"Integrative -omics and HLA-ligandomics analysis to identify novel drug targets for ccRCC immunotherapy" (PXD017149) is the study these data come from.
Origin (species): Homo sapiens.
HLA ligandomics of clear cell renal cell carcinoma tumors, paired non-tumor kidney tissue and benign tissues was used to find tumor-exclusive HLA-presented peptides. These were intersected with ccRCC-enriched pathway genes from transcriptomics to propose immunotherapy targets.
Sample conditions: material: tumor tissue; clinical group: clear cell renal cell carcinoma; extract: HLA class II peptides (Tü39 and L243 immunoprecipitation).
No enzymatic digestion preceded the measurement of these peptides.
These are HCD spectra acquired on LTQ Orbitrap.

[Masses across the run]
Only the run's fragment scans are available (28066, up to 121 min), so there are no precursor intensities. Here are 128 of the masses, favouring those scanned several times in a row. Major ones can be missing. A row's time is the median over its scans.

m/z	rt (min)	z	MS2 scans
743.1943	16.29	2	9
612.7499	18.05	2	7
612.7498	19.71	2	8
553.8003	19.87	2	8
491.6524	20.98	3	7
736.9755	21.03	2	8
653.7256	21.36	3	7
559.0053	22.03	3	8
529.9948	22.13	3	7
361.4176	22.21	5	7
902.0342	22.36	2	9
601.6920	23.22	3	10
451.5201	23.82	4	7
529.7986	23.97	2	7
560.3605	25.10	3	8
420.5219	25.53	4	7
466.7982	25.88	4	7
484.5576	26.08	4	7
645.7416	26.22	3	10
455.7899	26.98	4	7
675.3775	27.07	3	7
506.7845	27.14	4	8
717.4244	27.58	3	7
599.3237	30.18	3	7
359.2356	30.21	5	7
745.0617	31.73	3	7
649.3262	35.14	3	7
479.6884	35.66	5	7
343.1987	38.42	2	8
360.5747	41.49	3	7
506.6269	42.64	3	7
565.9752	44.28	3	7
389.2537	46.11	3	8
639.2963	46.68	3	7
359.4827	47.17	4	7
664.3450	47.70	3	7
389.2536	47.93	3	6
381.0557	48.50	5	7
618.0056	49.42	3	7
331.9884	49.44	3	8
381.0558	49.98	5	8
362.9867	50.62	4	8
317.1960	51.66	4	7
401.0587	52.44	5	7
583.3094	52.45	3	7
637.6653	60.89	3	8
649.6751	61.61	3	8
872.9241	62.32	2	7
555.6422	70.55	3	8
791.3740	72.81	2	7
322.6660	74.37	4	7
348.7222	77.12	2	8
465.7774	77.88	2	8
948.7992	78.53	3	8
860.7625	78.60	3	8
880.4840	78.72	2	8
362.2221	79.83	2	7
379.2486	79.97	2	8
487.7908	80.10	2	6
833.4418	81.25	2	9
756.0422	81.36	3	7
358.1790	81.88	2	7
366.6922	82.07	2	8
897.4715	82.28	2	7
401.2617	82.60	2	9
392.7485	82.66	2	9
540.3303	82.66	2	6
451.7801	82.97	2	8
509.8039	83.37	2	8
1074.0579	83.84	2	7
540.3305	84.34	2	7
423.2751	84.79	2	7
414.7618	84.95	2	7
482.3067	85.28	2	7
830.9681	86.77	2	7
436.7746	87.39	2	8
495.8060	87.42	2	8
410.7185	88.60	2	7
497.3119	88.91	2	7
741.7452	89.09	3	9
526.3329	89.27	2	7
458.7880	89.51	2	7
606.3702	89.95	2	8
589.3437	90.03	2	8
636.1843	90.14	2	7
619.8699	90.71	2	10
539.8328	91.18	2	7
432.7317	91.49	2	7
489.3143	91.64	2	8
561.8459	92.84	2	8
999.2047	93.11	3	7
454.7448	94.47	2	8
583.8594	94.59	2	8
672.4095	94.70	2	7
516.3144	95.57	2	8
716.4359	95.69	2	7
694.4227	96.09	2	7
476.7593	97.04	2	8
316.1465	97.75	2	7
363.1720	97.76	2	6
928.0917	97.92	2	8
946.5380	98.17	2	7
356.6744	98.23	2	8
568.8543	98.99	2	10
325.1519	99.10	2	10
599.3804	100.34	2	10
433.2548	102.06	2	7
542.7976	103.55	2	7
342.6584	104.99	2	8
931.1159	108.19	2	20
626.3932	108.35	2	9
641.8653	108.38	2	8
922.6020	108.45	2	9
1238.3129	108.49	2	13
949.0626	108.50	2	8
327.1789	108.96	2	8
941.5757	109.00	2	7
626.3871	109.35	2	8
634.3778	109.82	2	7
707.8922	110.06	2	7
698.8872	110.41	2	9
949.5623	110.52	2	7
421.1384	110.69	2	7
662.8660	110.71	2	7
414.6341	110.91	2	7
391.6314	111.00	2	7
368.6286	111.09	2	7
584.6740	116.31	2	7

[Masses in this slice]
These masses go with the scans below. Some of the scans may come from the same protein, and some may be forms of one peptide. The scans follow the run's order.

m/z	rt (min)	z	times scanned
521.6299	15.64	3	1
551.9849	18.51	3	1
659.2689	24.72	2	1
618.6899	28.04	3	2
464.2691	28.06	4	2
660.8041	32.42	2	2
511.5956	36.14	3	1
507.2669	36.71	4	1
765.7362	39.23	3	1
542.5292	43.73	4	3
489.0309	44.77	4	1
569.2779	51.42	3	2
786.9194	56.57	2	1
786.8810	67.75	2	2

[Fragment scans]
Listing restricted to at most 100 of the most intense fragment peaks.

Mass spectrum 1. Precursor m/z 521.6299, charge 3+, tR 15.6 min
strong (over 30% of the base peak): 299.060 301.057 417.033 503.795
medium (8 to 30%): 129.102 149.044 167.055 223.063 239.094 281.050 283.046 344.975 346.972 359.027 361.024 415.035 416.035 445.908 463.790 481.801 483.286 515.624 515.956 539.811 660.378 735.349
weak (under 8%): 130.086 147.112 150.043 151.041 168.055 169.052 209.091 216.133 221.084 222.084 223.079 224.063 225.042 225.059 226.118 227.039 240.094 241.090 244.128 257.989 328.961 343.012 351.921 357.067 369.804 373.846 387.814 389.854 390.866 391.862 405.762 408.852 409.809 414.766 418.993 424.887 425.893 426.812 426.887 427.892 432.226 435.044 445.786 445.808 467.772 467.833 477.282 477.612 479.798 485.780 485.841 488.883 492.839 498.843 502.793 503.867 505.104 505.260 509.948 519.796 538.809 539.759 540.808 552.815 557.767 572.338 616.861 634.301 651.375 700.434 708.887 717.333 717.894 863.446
Assignments:
660.378 → y11++
129.102 → y1-H2O
515.956 → precursor-NH3+++
483.286 → y12+++
515.624 → precursor-H2O+++
735.349 → y6
226.118 → b2-H2O
432.226 → y7++
708.887 → b12++
414.766 → b7++
147.112 → y1
634.301 → y5
616.861 → y10++
863.446 → y7
651.375 → y11-H2O++
244.128 → b2
505.260 → y4
552.815 → y9++
717.333 → y6-H2O
130.086 → y1-NH3
700.434 → b6
572.338 → b5
216.133 → a2
405.762 → b7-H2O++
Ranked matches: {"DKSKLKKTETQEK": "high, 90%"}

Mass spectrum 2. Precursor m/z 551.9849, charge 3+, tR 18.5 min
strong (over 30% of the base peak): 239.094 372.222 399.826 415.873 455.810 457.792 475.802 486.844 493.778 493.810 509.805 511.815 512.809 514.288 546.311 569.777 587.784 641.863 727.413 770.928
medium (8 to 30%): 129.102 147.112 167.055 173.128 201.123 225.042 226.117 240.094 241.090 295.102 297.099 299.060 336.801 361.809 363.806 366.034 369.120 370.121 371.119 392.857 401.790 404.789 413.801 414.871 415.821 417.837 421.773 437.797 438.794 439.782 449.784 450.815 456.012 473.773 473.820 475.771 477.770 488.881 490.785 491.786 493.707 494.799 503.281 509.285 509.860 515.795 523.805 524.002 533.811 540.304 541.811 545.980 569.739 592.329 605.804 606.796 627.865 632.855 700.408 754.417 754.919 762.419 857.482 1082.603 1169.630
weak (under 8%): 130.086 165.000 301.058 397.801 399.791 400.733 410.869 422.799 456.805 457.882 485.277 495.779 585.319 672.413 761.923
Assignments:
770.928 → y16++
372.222 → y3
514.288 → y16+++
641.863 → b14++
727.413 → y15++
546.311 → precursor-NH3+++
129.102 → y1-H2O
592.329 → b13++
700.408 → b7
545.980 → precursor-H2O+++
754.919 → b16++ isotope
477.770 → y10++
226.117 → int APG
762.419 → y16-NH3++
173.128 → a2
754.417 → b16++
632.855 → b14-H2O++
147.112 → y1
857.482 → y9
201.123 → b2
672.413 → a7
130.086 → y1-NH3
400.733 → y8++
761.923 → y16-H2O++
485.277 → y15+++
Ranked matches: {"ISGKRSAPGGGSKVPQK": "very high, 99%"}

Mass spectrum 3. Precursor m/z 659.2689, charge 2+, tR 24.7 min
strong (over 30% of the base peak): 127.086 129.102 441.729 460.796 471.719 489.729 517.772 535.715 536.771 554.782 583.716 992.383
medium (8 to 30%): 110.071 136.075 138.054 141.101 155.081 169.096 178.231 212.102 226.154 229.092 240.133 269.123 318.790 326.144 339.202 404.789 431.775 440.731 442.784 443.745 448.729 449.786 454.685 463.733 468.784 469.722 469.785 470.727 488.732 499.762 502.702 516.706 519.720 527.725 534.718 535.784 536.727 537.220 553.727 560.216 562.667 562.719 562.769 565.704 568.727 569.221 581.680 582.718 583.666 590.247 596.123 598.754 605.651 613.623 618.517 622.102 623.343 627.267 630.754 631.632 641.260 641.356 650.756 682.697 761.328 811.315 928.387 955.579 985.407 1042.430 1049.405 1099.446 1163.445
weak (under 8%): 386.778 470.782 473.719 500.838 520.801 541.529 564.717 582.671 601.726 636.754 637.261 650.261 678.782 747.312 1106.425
Assignments:
127.086 → a2
992.383 → y10
326.144 → b5
928.387 → y10-CH4SO
630.754 → y14++
568.727 → b14++
212.102 → b3
155.081 → b2
1163.445 → y13
136.075 → immonium Y
761.328 → b10
1099.446 → y13-CH4SO
269.123 → b4
627.267 → precursor-CH4SO++
985.407 → y11-CH4SO
110.071 → immonium H
650.756 → precursor-NH3++
1049.405 → y11
502.702 → b13-H2O++
598.754 → y14-CH4SO++
1042.430 → y12-CH4SO
454.685 → b11++
560.216 → b14-NH3++
650.261 → precursor-H2O++
1106.425 → y12
Ranked matches: {"GPGGGPGGSHM[Oxidation]GGNY": "very high, 99%"}

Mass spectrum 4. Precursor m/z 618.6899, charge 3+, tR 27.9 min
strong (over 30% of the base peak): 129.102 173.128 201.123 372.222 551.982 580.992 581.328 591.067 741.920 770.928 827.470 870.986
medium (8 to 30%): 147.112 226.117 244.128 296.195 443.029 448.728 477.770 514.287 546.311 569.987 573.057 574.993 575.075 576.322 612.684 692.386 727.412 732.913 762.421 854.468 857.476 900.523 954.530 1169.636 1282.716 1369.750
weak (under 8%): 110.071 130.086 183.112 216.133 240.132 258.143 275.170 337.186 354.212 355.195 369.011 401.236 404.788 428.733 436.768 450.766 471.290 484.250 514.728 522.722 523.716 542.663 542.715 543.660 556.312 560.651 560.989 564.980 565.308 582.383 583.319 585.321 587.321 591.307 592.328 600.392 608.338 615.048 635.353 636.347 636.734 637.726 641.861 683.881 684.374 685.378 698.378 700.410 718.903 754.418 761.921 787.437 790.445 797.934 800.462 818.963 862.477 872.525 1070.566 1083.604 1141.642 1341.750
Against scan 2, this peptide measures about 200.11 Da heavier. The peaks in common include scan 2's b2, y1, y3, y9, y10++, y15++, y16++ and y16+++. Shifted by that mass, divided by the ion's charge: scan 2's b7 to 900.523 (b9 here), b13++ to 692.386 (b15++ here), b14++ to 741.920 (b16++ here), b16++ to 854.468 (b18++ here), y15+++ to 551.982 (y17+++ here).
Assignments:
770.928 → y16++
372.222 → y3
581.328 → y18+++ isotope
741.920 → b16++
827.470 → y17++
580.992 → y18+++
129.102 → y1-H2O
870.986 → y18++
551.982 → y17+++
201.123 → b2
173.128 → a2
612.684 → precursor-H2O+++
727.412 → y15++
692.386 → b15++
226.117 → int PQ
477.770 → y10++
900.523 → b9
732.913 → b16-H2O++
514.287 → y16+++
296.195 → b3-H2O
954.530 → y10
147.112 → y1
854.468 → b18++
762.421 → y16-NH3++
857.476 → y9
471.290 → y4
354.212 → y3-H2O
761.921 → y16-H2O++
872.525 → a9
862.477 → y18-NH3++
258.143 → y2-NH3
275.170 → y2
818.963 → y17-NH3++
718.903 → y15-NH3++
130.086 → y1-NH3
800.462 → y8
450.766 → b9++
355.195 → y3-NH3
790.445 → b17++
484.250 → int PGGGSK
401.236 → b4
183.112 → b2-H2O
216.133 → int SK
556.312 → b12++
Ranked matches: {"LSISGKRSAPGGGSKVPQK": "very high, 99%"}

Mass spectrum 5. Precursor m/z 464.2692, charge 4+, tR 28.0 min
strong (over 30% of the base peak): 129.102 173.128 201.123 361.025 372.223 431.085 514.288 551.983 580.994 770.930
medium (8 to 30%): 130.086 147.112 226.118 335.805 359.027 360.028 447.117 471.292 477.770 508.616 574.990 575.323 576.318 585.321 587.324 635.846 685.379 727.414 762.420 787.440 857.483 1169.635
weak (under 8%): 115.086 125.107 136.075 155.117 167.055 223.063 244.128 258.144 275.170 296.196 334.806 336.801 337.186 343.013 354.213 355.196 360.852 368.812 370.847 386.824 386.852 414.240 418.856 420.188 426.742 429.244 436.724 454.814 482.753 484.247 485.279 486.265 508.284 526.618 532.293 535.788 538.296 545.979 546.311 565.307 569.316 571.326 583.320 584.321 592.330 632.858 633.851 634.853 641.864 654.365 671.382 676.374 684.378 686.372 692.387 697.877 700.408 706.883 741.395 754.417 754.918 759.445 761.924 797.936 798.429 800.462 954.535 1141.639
The same neutral mass as scan 4, at another charge and at about the same time. Recurring here: that scan's y9, y10, y10++, y15++, y16++, y16+++, y17+++ and y18+++.
Assignments:
580.994 → y18+++
173.128 → a2
770.930 → y16++
372.223 → y3
514.288 → y16+++
551.983 → y17+++
201.123 → b2
129.102 → y1-H2O
226.118 → int PQ
477.770 → y10++
147.112 → y1
727.414 → y15++
762.420 → y16-NH3++
130.086 → y1-NH3
857.483 → y9
471.292 → y4
485.279 → y15+++
761.924 → y16-H2O++
692.387 → b15++
354.213 → y3-H2O
954.535 → y10
258.144 → y2-NH3
275.170 → y2
800.462 → y8
355.196 → y3-NH3
414.240 → y17++++
296.196 → b3-H2O
634.853 → y13++
484.247 → int PGGGSK
429.244 → y9++
Ranked matches: {"LSISGKRSAPGGGSKVPQK": "very high, 99%"}

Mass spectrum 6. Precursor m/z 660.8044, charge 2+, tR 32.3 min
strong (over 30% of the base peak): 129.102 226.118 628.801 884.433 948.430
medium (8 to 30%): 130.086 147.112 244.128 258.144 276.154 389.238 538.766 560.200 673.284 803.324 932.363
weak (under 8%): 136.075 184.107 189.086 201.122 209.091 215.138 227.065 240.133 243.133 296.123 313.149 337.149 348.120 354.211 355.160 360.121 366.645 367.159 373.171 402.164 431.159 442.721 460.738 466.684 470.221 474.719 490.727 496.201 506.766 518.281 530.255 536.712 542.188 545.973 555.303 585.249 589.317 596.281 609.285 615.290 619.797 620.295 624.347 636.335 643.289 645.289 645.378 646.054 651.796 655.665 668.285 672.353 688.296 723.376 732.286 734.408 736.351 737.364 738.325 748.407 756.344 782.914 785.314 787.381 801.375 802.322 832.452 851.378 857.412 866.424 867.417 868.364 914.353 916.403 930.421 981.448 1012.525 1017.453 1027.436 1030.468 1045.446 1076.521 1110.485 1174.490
Assignments:
129.102 → y1-H2O
948.430 → y8
884.433 → y8-CH4SO
628.801 → precursor-CH4SO++
147.112 → y1
258.144 → y2-H2O
560.200 → int PDM[Oxidation]AE
276.154 → y2
932.363 → b8
538.766 → y9++
389.238 → y3
130.086 → y1-NH3
803.324 → b7
673.284 → int PDM[Oxidation]AEI
355.160 → b3-H2O
868.364 → b8-CH4SO
736.351 → y6
474.719 → y8++
651.796 → precursor-H2O++
672.353 → y6-CH4SO
1045.446 → b9
851.378 → y7
585.249 → b5
930.421 → y8-H2O
1174.490 → b10
589.317 → y5
360.121 → int PDM[Oxidation]
227.065 → b2-H2O
373.171 → b3
431.159 → int PDM[Oxidation]A
981.448 → b9-CH4SO
506.766 → y9-CH4SO++
732.286 → b6
596.281 → y10++
1017.453 → a9
787.381 → y7-CH4SO
914.353 → b8-H2O
518.281 → y4
470.221 → b4
1110.485 → b10-CH4SO
442.721 → y8-CH4SO++
785.314 → b7-H2O
366.645 → b6++
1076.521 → y9
1027.436 → b9-H2O
530.255 → y9-NH3++
668.285 → b6-CH4SO
402.164 → b7++
466.684 → b8++
1012.525 → y9-CH4SO
348.120 → int M[Oxidation]AE
Ranked matches: {"[Acetyl]-SDKPDM[Oxidation]AEIEK": "very high, 99%"}

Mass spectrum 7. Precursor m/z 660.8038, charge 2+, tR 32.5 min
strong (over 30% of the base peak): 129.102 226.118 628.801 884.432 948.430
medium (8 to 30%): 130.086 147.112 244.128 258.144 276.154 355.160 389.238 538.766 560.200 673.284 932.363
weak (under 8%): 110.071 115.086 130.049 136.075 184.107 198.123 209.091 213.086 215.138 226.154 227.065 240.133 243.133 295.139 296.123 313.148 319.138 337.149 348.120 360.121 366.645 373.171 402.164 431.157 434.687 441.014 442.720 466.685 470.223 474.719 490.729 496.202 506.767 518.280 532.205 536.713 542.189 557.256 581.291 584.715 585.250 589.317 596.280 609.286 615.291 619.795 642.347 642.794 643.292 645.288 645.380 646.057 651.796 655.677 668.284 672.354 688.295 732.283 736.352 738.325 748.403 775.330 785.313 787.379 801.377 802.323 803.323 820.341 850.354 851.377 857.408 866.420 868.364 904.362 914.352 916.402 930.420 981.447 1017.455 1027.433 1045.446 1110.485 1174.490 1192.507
The same precursor as scan 6 and at about the same time. Recurring here: scan 6's y4, y5, y6, y7, y8, y8++, y9++ and y10++.
Assignments:
129.102 → y1-H2O
948.430 → y8
884.432 → y8-CH4SO
628.801 → precursor-CH4SO++
147.112 → y1
276.154 → y2
258.144 → y2-H2O
560.200 → int PDM[Oxidation]AE
932.363 → b8
538.766 → y9++
389.238 → y3
355.160 → b3-H2O
130.086 → y1-NH3
673.284 → int PDM[Oxidation]AEI
803.323 → b7
672.354 → y6-CH4SO
736.352 → y6
651.796 → precursor-H2O++
585.250 → b5
474.719 → y8++
851.377 → y7
1045.446 → b9
868.364 → b8-CH4SO
930.420 → y8-H2O
227.065 → b2-H2O
787.379 → y7-CH4SO
431.157 → int PDM[Oxidation]A
589.317 → y5
506.767 → y9-CH4SO++
373.171 → b3
518.280 → y4
360.121 → int PDM[Oxidation]
1174.490 → b10
981.447 → b9-CH4SO
596.280 → y10++
366.645 → b6++
914.352 → b8-H2O
732.283 → b6
1110.485 → b10-CH4SO
668.284 → b6-CH4SO
442.720 → y8-CH4SO++
785.313 → b7-H2O
1017.455 → a9
466.685 → b8++
557.256 → a5
402.164 → b7++
470.223 → b4
130.049 → b1
1027.433 → b9-H2O
904.362 → a8
775.330 → a7
348.120 → int M[Oxidation]AE
Ranked matches: {"[Acetyl]-SDKPDM[Oxidation]AEIEK": "very high, 99%"}

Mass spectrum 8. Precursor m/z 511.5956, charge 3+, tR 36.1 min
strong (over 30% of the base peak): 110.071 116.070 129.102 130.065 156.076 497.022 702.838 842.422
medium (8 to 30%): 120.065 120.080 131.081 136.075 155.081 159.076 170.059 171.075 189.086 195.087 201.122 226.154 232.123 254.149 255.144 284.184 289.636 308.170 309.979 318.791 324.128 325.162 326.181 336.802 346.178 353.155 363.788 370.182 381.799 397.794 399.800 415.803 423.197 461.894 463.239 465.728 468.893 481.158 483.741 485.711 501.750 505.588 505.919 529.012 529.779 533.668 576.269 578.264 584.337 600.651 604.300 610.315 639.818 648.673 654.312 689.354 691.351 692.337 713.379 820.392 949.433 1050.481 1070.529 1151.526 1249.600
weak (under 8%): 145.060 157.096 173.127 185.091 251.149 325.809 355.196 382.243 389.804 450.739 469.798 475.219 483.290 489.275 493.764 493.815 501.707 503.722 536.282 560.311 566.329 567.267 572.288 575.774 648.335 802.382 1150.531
Assignments:
156.076 → y1
110.071 → immonium H
702.838 → y13++
842.422 → b8
578.264 → y5
713.379 → b7
463.239 → y4
468.893 → y13+++
505.919 → precursor-NH3+++
226.154 → b2
604.300 → b11++
576.269 → y10++
326.181 → y3
254.149 → int PGV
691.351 → y6
423.197 → int DHAV
1151.526 → y10
232.123 → y4++
639.818 → b12++
289.636 → y5++
820.392 → y7
255.144 → y2
1070.529 → b10
346.178 → y6++
1050.481 → y9
324.128 → int DHA
654.312 → y12++
505.588 → precursor-H2O+++
584.337 → b6
689.354 → b13++
949.433 → y8
308.170 → y3-H2O
566.329 → b6-H2O
483.290 → b5
355.196 → int PGVT
382.243 → b4
567.267 → y10-H2O++
802.382 → y7-H2O
475.219 → y8++
Ranked matches: {"KPGVTTEEIDHAVH": "very high, 99%"}

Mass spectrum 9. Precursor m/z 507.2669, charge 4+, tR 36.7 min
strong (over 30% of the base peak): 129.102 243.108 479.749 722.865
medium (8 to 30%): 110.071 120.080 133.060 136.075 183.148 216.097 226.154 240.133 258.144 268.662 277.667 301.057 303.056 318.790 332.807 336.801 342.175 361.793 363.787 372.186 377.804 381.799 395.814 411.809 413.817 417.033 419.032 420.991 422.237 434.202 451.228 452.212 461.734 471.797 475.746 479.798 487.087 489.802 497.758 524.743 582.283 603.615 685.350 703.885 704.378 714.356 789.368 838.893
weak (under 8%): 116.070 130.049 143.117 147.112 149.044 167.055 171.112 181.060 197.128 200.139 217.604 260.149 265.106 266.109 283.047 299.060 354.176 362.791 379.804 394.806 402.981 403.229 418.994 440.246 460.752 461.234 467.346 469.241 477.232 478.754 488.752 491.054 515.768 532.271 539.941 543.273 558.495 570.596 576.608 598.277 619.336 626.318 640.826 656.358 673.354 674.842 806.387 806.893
Assignments:
722.865 → y13++
240.133 → b2-H2O
372.186 → b3
714.356 → y13-NH3++
451.228 → b4-H2O
258.144 → b2
452.212 → b4-NH3
789.368 → y7
354.176 → b3-H2O
469.241 → b4
403.229 → y4
532.271 → y5
619.336 → b11++
Ranked matches: {"EKNPLPSKETIEQEKQAG": "high, 90%"}

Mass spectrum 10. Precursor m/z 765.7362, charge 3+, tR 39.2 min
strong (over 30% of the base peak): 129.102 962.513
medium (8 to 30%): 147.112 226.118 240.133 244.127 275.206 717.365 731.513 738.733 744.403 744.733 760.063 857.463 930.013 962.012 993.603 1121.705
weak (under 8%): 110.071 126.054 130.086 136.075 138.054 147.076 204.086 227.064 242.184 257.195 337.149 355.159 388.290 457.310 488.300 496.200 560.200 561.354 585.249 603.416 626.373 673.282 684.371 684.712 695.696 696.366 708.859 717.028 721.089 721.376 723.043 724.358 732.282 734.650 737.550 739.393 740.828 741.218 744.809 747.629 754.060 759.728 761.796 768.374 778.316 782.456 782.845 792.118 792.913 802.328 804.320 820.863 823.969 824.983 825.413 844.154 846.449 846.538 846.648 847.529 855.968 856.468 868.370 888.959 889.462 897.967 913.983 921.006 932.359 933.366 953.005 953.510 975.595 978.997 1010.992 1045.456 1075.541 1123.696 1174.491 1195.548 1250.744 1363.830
Relative to scan 6, the neutral mass is about 974.59 Da heavier. Shared peaks include that scan's b5, b6, b8, b9, b10 and y1. Moved by the same mass, divided by the ion's charge: scan 6's y2 to 1250.744 (y10 here), y3 to 1363.830 (y11 here), y8++ to 962.012 (y16++ here).
Assignments:
129.102 → y1-H2O
962.513 → y16++ isotope
744.733 → precursor-CH4SO+++ isotope
962.012 → y16++
930.013 → y16-CH4SO++
993.603 → y8
760.063 → precursor-NH3+++
744.403 → precursor-CH4SO+++
147.112 → y1
275.206 → y2
731.513 → y6
1121.705 → y9
846.538 → y7
355.159 → b3-H2O
560.200 → int PDM[Oxidation]AE
953.510 → y16-NH3++
130.086 → y1-NH3
759.728 → precursor-H2O+++
856.468 → y14++ isotope
603.416 → y5
684.712 → y17+++ isotope
561.354 → y9++
1250.744 → y10
932.359 → b8
953.005 → y16-H2O++
1010.992 → b17++
388.290 → y3
673.282 → int PDM[Oxidation]AEI
1363.830 → y11
975.595 → y8-H2O
1174.491 → b10
855.968 → y14++
585.249 → b5
457.310 → int KSKL
684.371 → y17+++
488.300 → y8-H2O++
823.969 → y14-CH4SO++
257.195 → y2-H2O
868.370 → b8-CH4SO
732.282 → b6
782.456 → y13++
782.845 → b13++
1045.456 → b9
227.064 → b2-H2O
Ranked matches: {"[Acetyl]-SDKPDM[Oxidation]AEIEKFDKSKLKK": "very high, 99%"}

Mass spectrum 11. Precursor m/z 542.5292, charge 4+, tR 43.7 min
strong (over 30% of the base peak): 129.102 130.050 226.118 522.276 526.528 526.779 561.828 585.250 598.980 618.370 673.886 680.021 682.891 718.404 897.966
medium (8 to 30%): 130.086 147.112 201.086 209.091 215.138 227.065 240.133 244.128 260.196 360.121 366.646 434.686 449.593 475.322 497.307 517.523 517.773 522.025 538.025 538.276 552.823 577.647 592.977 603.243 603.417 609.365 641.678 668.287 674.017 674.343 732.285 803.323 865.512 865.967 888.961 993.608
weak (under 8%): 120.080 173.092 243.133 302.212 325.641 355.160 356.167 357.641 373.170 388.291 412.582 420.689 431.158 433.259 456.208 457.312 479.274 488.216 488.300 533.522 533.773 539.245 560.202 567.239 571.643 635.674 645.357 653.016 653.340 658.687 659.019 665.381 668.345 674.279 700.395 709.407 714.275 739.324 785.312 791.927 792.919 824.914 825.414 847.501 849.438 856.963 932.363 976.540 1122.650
Compared with scan 10, this peptide measures about 128.10 Da lighter. The peaks in common include that scan's b5, b6, b8 and y1. Moved by the same mass: scan 10's y3 to 260.196 (y2 here), y5 to 475.322 (y4 here), y6 to 603.417 (y5 here), y8 to 865.512 (y7 here), y9 to 993.608 (y8 here).
Assignments:
129.102 → y1-H2O
618.370 → y10++
585.250 → b5
682.891 → y11++
526.779 → precursor-CH4SO++++ isotope
718.404 → y12++
526.528 → precursor-CH4SO++++
897.966 → y15++
680.021 → y17+++
130.050 → b1
673.886 → y11-H2O++
561.828 → y9++
598.980 → y15+++
865.512 → y7
497.307 → y8++
732.285 → b6
803.323 → b7
366.646 → b6++
244.128 → int DK
147.112 → y1
865.967 → y15-CH4SO++
552.823 → y9-H2O++
475.322 → y4
603.417 → y5
538.276 → precursor-NH3++++
641.678 → y16+++
260.196 → y2
668.287 → b6-CH4SO
609.365 → y10-H2O++
360.121 → int PDM[Oxidation]
538.025 → precursor-H2O++++
888.961 → y15-H2O++
993.608 → y8
215.138 → int EI-CO
130.086 → y1-NH3
227.065 → b2-H2O
201.086 → int AE
932.363 → b8
357.641 → b6-H2O++
488.216 → int KPDM[Oxidation]
739.324 → b7-CH4SO
567.239 → b5-H2O
243.133 → int EI
433.259 → y7++
1122.650 → y9
847.501 → y7-H2O
791.927 → y13++
560.202 → int PDM[Oxidation]AE
709.407 → y12-H2O++
456.208 → int DKPD
302.212 → y5++
120.080 → immonium F
849.438 → y14++
355.160 → b3-H2O
785.312 → b7-H2O
412.582 → y10+++
714.275 → b6-H2O
388.291 → y3
488.300 → y8-H2O++
457.312 → y4-H2O
431.158 → int PDM[Oxidation]A
173.092 → int AE-CO
479.274 → y12+++
373.170 → b3
Ranked matches: {"[Acetyl]-SDKPDM[Oxidation]AEIEKFDKSKLK": "very high, 99%"}

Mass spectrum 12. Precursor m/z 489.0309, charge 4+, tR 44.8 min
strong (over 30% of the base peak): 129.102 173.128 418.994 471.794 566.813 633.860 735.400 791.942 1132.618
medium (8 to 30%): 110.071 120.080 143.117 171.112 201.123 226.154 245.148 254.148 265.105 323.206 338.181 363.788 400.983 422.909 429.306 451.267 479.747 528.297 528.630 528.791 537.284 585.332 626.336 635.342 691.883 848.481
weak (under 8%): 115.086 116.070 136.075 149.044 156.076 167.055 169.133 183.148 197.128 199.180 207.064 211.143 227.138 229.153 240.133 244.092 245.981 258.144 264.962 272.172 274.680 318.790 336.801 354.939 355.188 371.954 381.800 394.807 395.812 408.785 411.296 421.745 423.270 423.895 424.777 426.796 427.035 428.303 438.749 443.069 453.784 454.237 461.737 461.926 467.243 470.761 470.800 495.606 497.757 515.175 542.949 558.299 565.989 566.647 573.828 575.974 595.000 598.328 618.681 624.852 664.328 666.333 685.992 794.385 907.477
Assignments:
791.942 → y13++
735.400 → y12++
566.813 → y9++
1132.618 → y9
143.117 → a2
528.630 → y13+++ isotope
110.071 → immonium H
635.342 → y10++
171.112 → b2
528.297 → y13+++
626.336 → y10-H2O++
338.181 → int SIH
537.284 → y4
691.883 → y11++
848.481 → y14++
451.267 → int ISIH
423.895 → y10+++
907.477 → y7
595.000 → y15+++
272.172 → y2
794.385 → y6
666.333 → y5
240.133 → b3-H2O
258.144 → b3
565.989 → y14+++
618.681 → y16+++
558.299 → y9-NH3++
454.237 → y7++
Ranked matches: {"VASIISIHPKIQEHQPR": "very high, 99%"}

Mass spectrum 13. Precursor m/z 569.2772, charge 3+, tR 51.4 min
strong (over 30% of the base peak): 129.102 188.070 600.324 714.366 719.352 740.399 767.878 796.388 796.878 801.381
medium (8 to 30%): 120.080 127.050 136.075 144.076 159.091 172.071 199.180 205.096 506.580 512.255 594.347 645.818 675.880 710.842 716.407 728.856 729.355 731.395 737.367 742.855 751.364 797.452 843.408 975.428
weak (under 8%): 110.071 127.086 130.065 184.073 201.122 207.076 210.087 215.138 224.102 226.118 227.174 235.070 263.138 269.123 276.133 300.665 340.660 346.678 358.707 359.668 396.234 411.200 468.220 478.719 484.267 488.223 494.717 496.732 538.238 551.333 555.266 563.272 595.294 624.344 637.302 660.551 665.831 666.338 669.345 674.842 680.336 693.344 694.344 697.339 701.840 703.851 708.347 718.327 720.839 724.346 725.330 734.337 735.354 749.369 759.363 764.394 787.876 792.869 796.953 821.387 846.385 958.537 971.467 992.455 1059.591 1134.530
Assignments:
767.878 → y12++
600.324 → y5
796.388 → y13++
719.352 → y11++
714.366 → y6
843.408 → y7
205.096 → y1
136.075 → immonium Y
512.255 → y12+++
645.818 → y10++
172.071 → b2
144.076 → a2
751.364 → b13++
742.855 → b13-NH3++
159.091 → immonium W
120.080 → immonium F
710.842 → y11-NH3++
975.428 → b8-NH3
759.363 → y12-NH3++
300.665 → y5++
992.455 → b8
846.385 → b7-NH3
718.327 → b6-NH3
787.876 → y13-NH3++
563.272 → precursor-H2O+++
735.354 → b6
396.234 → int PRAA
555.266 → b5-NH3
637.302 → y10-NH3++
276.133 → y2
595.294 → int FRYQ
496.732 → b8++
821.387 → int PFRYQE
971.467 → y8
269.123 → b3
359.668 → b6-NH3++
697.339 → y6-NH3
1134.530 → y9
Ranked matches: {"NGPFRYQENPRAAW": "very high, 99%"}

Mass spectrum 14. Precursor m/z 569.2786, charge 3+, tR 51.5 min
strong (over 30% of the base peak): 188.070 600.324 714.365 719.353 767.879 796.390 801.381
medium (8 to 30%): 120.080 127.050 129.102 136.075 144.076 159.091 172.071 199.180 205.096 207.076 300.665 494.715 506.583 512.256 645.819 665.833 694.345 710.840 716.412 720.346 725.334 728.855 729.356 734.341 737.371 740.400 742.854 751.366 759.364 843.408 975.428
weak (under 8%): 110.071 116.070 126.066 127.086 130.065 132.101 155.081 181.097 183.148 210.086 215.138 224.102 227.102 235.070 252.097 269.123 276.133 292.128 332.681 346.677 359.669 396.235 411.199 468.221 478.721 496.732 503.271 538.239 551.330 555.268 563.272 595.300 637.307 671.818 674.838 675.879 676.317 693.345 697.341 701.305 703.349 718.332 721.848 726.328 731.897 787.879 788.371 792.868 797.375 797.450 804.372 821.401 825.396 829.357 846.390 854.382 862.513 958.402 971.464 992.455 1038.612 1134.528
The same precursor as scan 13 and at about the same time. The peaks in common include that scan's y7, y8, y9, y10++, y11++, y12++, y12+++ and y13++.
Assignments:
767.879 → y12++
600.324 → y5
796.390 → y13++
719.353 → y11++
714.365 → y6
843.408 → y7
512.256 → y12+++
205.096 → y1
136.075 → immonium Y
645.819 → y10++
144.076 → a2
172.071 → b2
159.091 → immonium W
742.854 → b13-NH3++
710.840 → y11-NH3++
751.366 → b13++
120.080 → immonium F
300.665 → y5++
759.364 → y12-NH3++
975.428 → b8-NH3
992.455 → b8
555.268 → b5-NH3
846.390 → b7-NH3
563.272 → precursor-H2O+++
396.235 → int PRAA
718.332 → b6-NH3
637.307 → y10-NH3++
787.879 → y13-NH3++
252.097 → b3-NH3
276.133 → y2
292.128 → int YQ
1134.528 → y9
595.300 → int FRYQ
671.818 → b11-NH3++
503.271 → y4
269.123 → b3
971.464 → y8
496.732 → b8++
825.396 → y7-H2O
697.341 → y6-NH3
127.086 → int GP-CO
359.669 → b6-NH3++
155.081 → int GP
Ranked matches: {"NGPFRYQENPRAAW": "very high, 99%"}

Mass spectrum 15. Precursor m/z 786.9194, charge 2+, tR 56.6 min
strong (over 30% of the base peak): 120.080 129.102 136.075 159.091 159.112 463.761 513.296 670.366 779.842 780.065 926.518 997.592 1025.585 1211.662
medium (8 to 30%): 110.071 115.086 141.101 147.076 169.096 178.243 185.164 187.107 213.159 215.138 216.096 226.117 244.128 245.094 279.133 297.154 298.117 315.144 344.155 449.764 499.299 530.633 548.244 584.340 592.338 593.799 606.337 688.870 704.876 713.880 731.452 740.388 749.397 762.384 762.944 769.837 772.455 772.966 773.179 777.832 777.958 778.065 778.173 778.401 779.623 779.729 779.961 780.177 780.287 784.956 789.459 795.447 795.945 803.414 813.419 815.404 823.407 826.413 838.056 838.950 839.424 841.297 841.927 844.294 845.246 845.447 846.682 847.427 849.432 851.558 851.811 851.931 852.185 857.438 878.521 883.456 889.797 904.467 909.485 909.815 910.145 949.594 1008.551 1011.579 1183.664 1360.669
Assignments:
1025.585 → b9
136.075 → immonium Y
926.518 → b8
670.366 → b11++
997.592 → a9
463.761 → b8++
513.296 → b9++
159.091 → immonium W
1211.662 → b10
713.880 → b12++
909.485 → b8-NH3
606.337 → b10++
185.164 → a2
778.401 → precursor-NH3++
704.876 → b12-H2O++
344.155 → y4-H2O
1183.664 → a10
110.071 → immonium H
789.459 → b7
1360.669 → y12
147.076 → y2
548.244 → y5
749.397 → b13++
213.159 → b2
740.388 → b13-H2O++
216.096 → y3-H2O
1008.551 → b9-NH3
Ranked matches: {"LVGYRISHVWQSAG": "very high, 99%"}

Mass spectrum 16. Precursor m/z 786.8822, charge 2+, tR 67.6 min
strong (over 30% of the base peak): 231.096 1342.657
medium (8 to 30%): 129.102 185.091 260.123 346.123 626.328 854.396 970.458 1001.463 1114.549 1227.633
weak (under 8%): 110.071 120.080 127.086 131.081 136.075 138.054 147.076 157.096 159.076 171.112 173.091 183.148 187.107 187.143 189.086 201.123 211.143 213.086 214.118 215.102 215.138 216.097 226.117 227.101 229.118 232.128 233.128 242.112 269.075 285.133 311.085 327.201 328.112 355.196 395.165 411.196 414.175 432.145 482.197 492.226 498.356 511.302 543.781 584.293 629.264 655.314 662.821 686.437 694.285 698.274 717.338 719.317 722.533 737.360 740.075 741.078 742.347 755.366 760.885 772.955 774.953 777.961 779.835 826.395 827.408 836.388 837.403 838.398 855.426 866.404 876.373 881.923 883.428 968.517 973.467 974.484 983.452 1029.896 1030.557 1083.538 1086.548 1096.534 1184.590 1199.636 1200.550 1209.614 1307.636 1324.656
Assignments:
231.096 → y2
1342.657 → b12
1114.549 → b10
346.123 → y3
1001.463 → b9
1227.633 → b11
854.396 → b8
260.123 → b3
242.112 → b3-H2O
213.086 → y2-H2O
120.080 → immonium F
159.076 → b2
973.467 → a9
983.452 → b9-H2O
1324.656 → b12-H2O
110.071 → immonium H
836.388 → b8-H2O
1096.534 → b10-H2O
215.138 → int TL
328.112 → y3-H2O
1086.548 → a10
187.143 → int TL-CO
1200.550 → y10
1199.636 → a11
482.197 → int SQEH
355.196 → b4-H2O
201.123 → int LS
1209.614 → b11-H2O
414.175 → int EHF
395.165 → int QEH
717.338 → b7
229.118 → int LD
131.081 → a2
838.398 → y7-H2O
662.821 → b12-H2O++
216.097 → int SQ
232.128 → a3
285.133 → int HF
492.226 → b9-H2O++
511.302 → int HFLL
Ranked matches: {"TGTLSQEHFLLDPD": "very high, 99%"}

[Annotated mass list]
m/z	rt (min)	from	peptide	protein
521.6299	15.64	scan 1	DKSKLKKTETQEK	TMSB4X (or a close relative)
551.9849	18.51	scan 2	ISGKRSAPGGGSKVPQK	NPM1
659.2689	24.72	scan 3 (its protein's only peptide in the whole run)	GPGGGPGGSHM[Oxidation]GGNY	FUS (rests on one peptide)
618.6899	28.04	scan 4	LSISGKRSAPGGGSKVPQK	NPM1
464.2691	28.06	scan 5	LSISGKRSAPGGGSKVPQK	NPM1
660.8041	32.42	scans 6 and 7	[Acetyl]-SDKPDM[Oxidation]AEIEK	TMSB4X
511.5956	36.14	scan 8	KPGVTTEEIDHAVH	METAP1
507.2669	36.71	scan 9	EKNPLPSKETIEQEKQAG	TMSB4X
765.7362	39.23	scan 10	[Acetyl]-SDKPDM[Oxidation]AEIEKFDKSKLKK	TMSB4X
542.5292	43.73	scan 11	[Acetyl]-SDKPDM[Oxidation]AEIEKFDKSKLK	TMSB4X
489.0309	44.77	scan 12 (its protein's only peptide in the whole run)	VASIISIHPKIQEHQPR	SERINC3 (rests on one peptide)
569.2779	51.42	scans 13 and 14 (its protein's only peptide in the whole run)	NGPFRYQENPRAAW	SEMA5B (rests on one peptide)
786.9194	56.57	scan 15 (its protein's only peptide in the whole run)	LVGYRISHVWQSAG	MERTK (rests on one peptide)
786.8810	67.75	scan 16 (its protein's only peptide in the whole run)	TGTLSQEHFLLDPD	ANPEP (rests on one peptide)

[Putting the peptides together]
- Scans 1, 6, 7, 9, 10 and 11: 5 peptides of Thymosin beta-4 (TMSB4X, P62328). These scans cover residues 2-42 of its 44 residues. 1 of the peptides could also come from a close relative.
- Scans 2, 4 and 5: 2 peptides of Nucleophosmin (NPM1, P06748). These scans cover residues 136-154 of its 294 residues.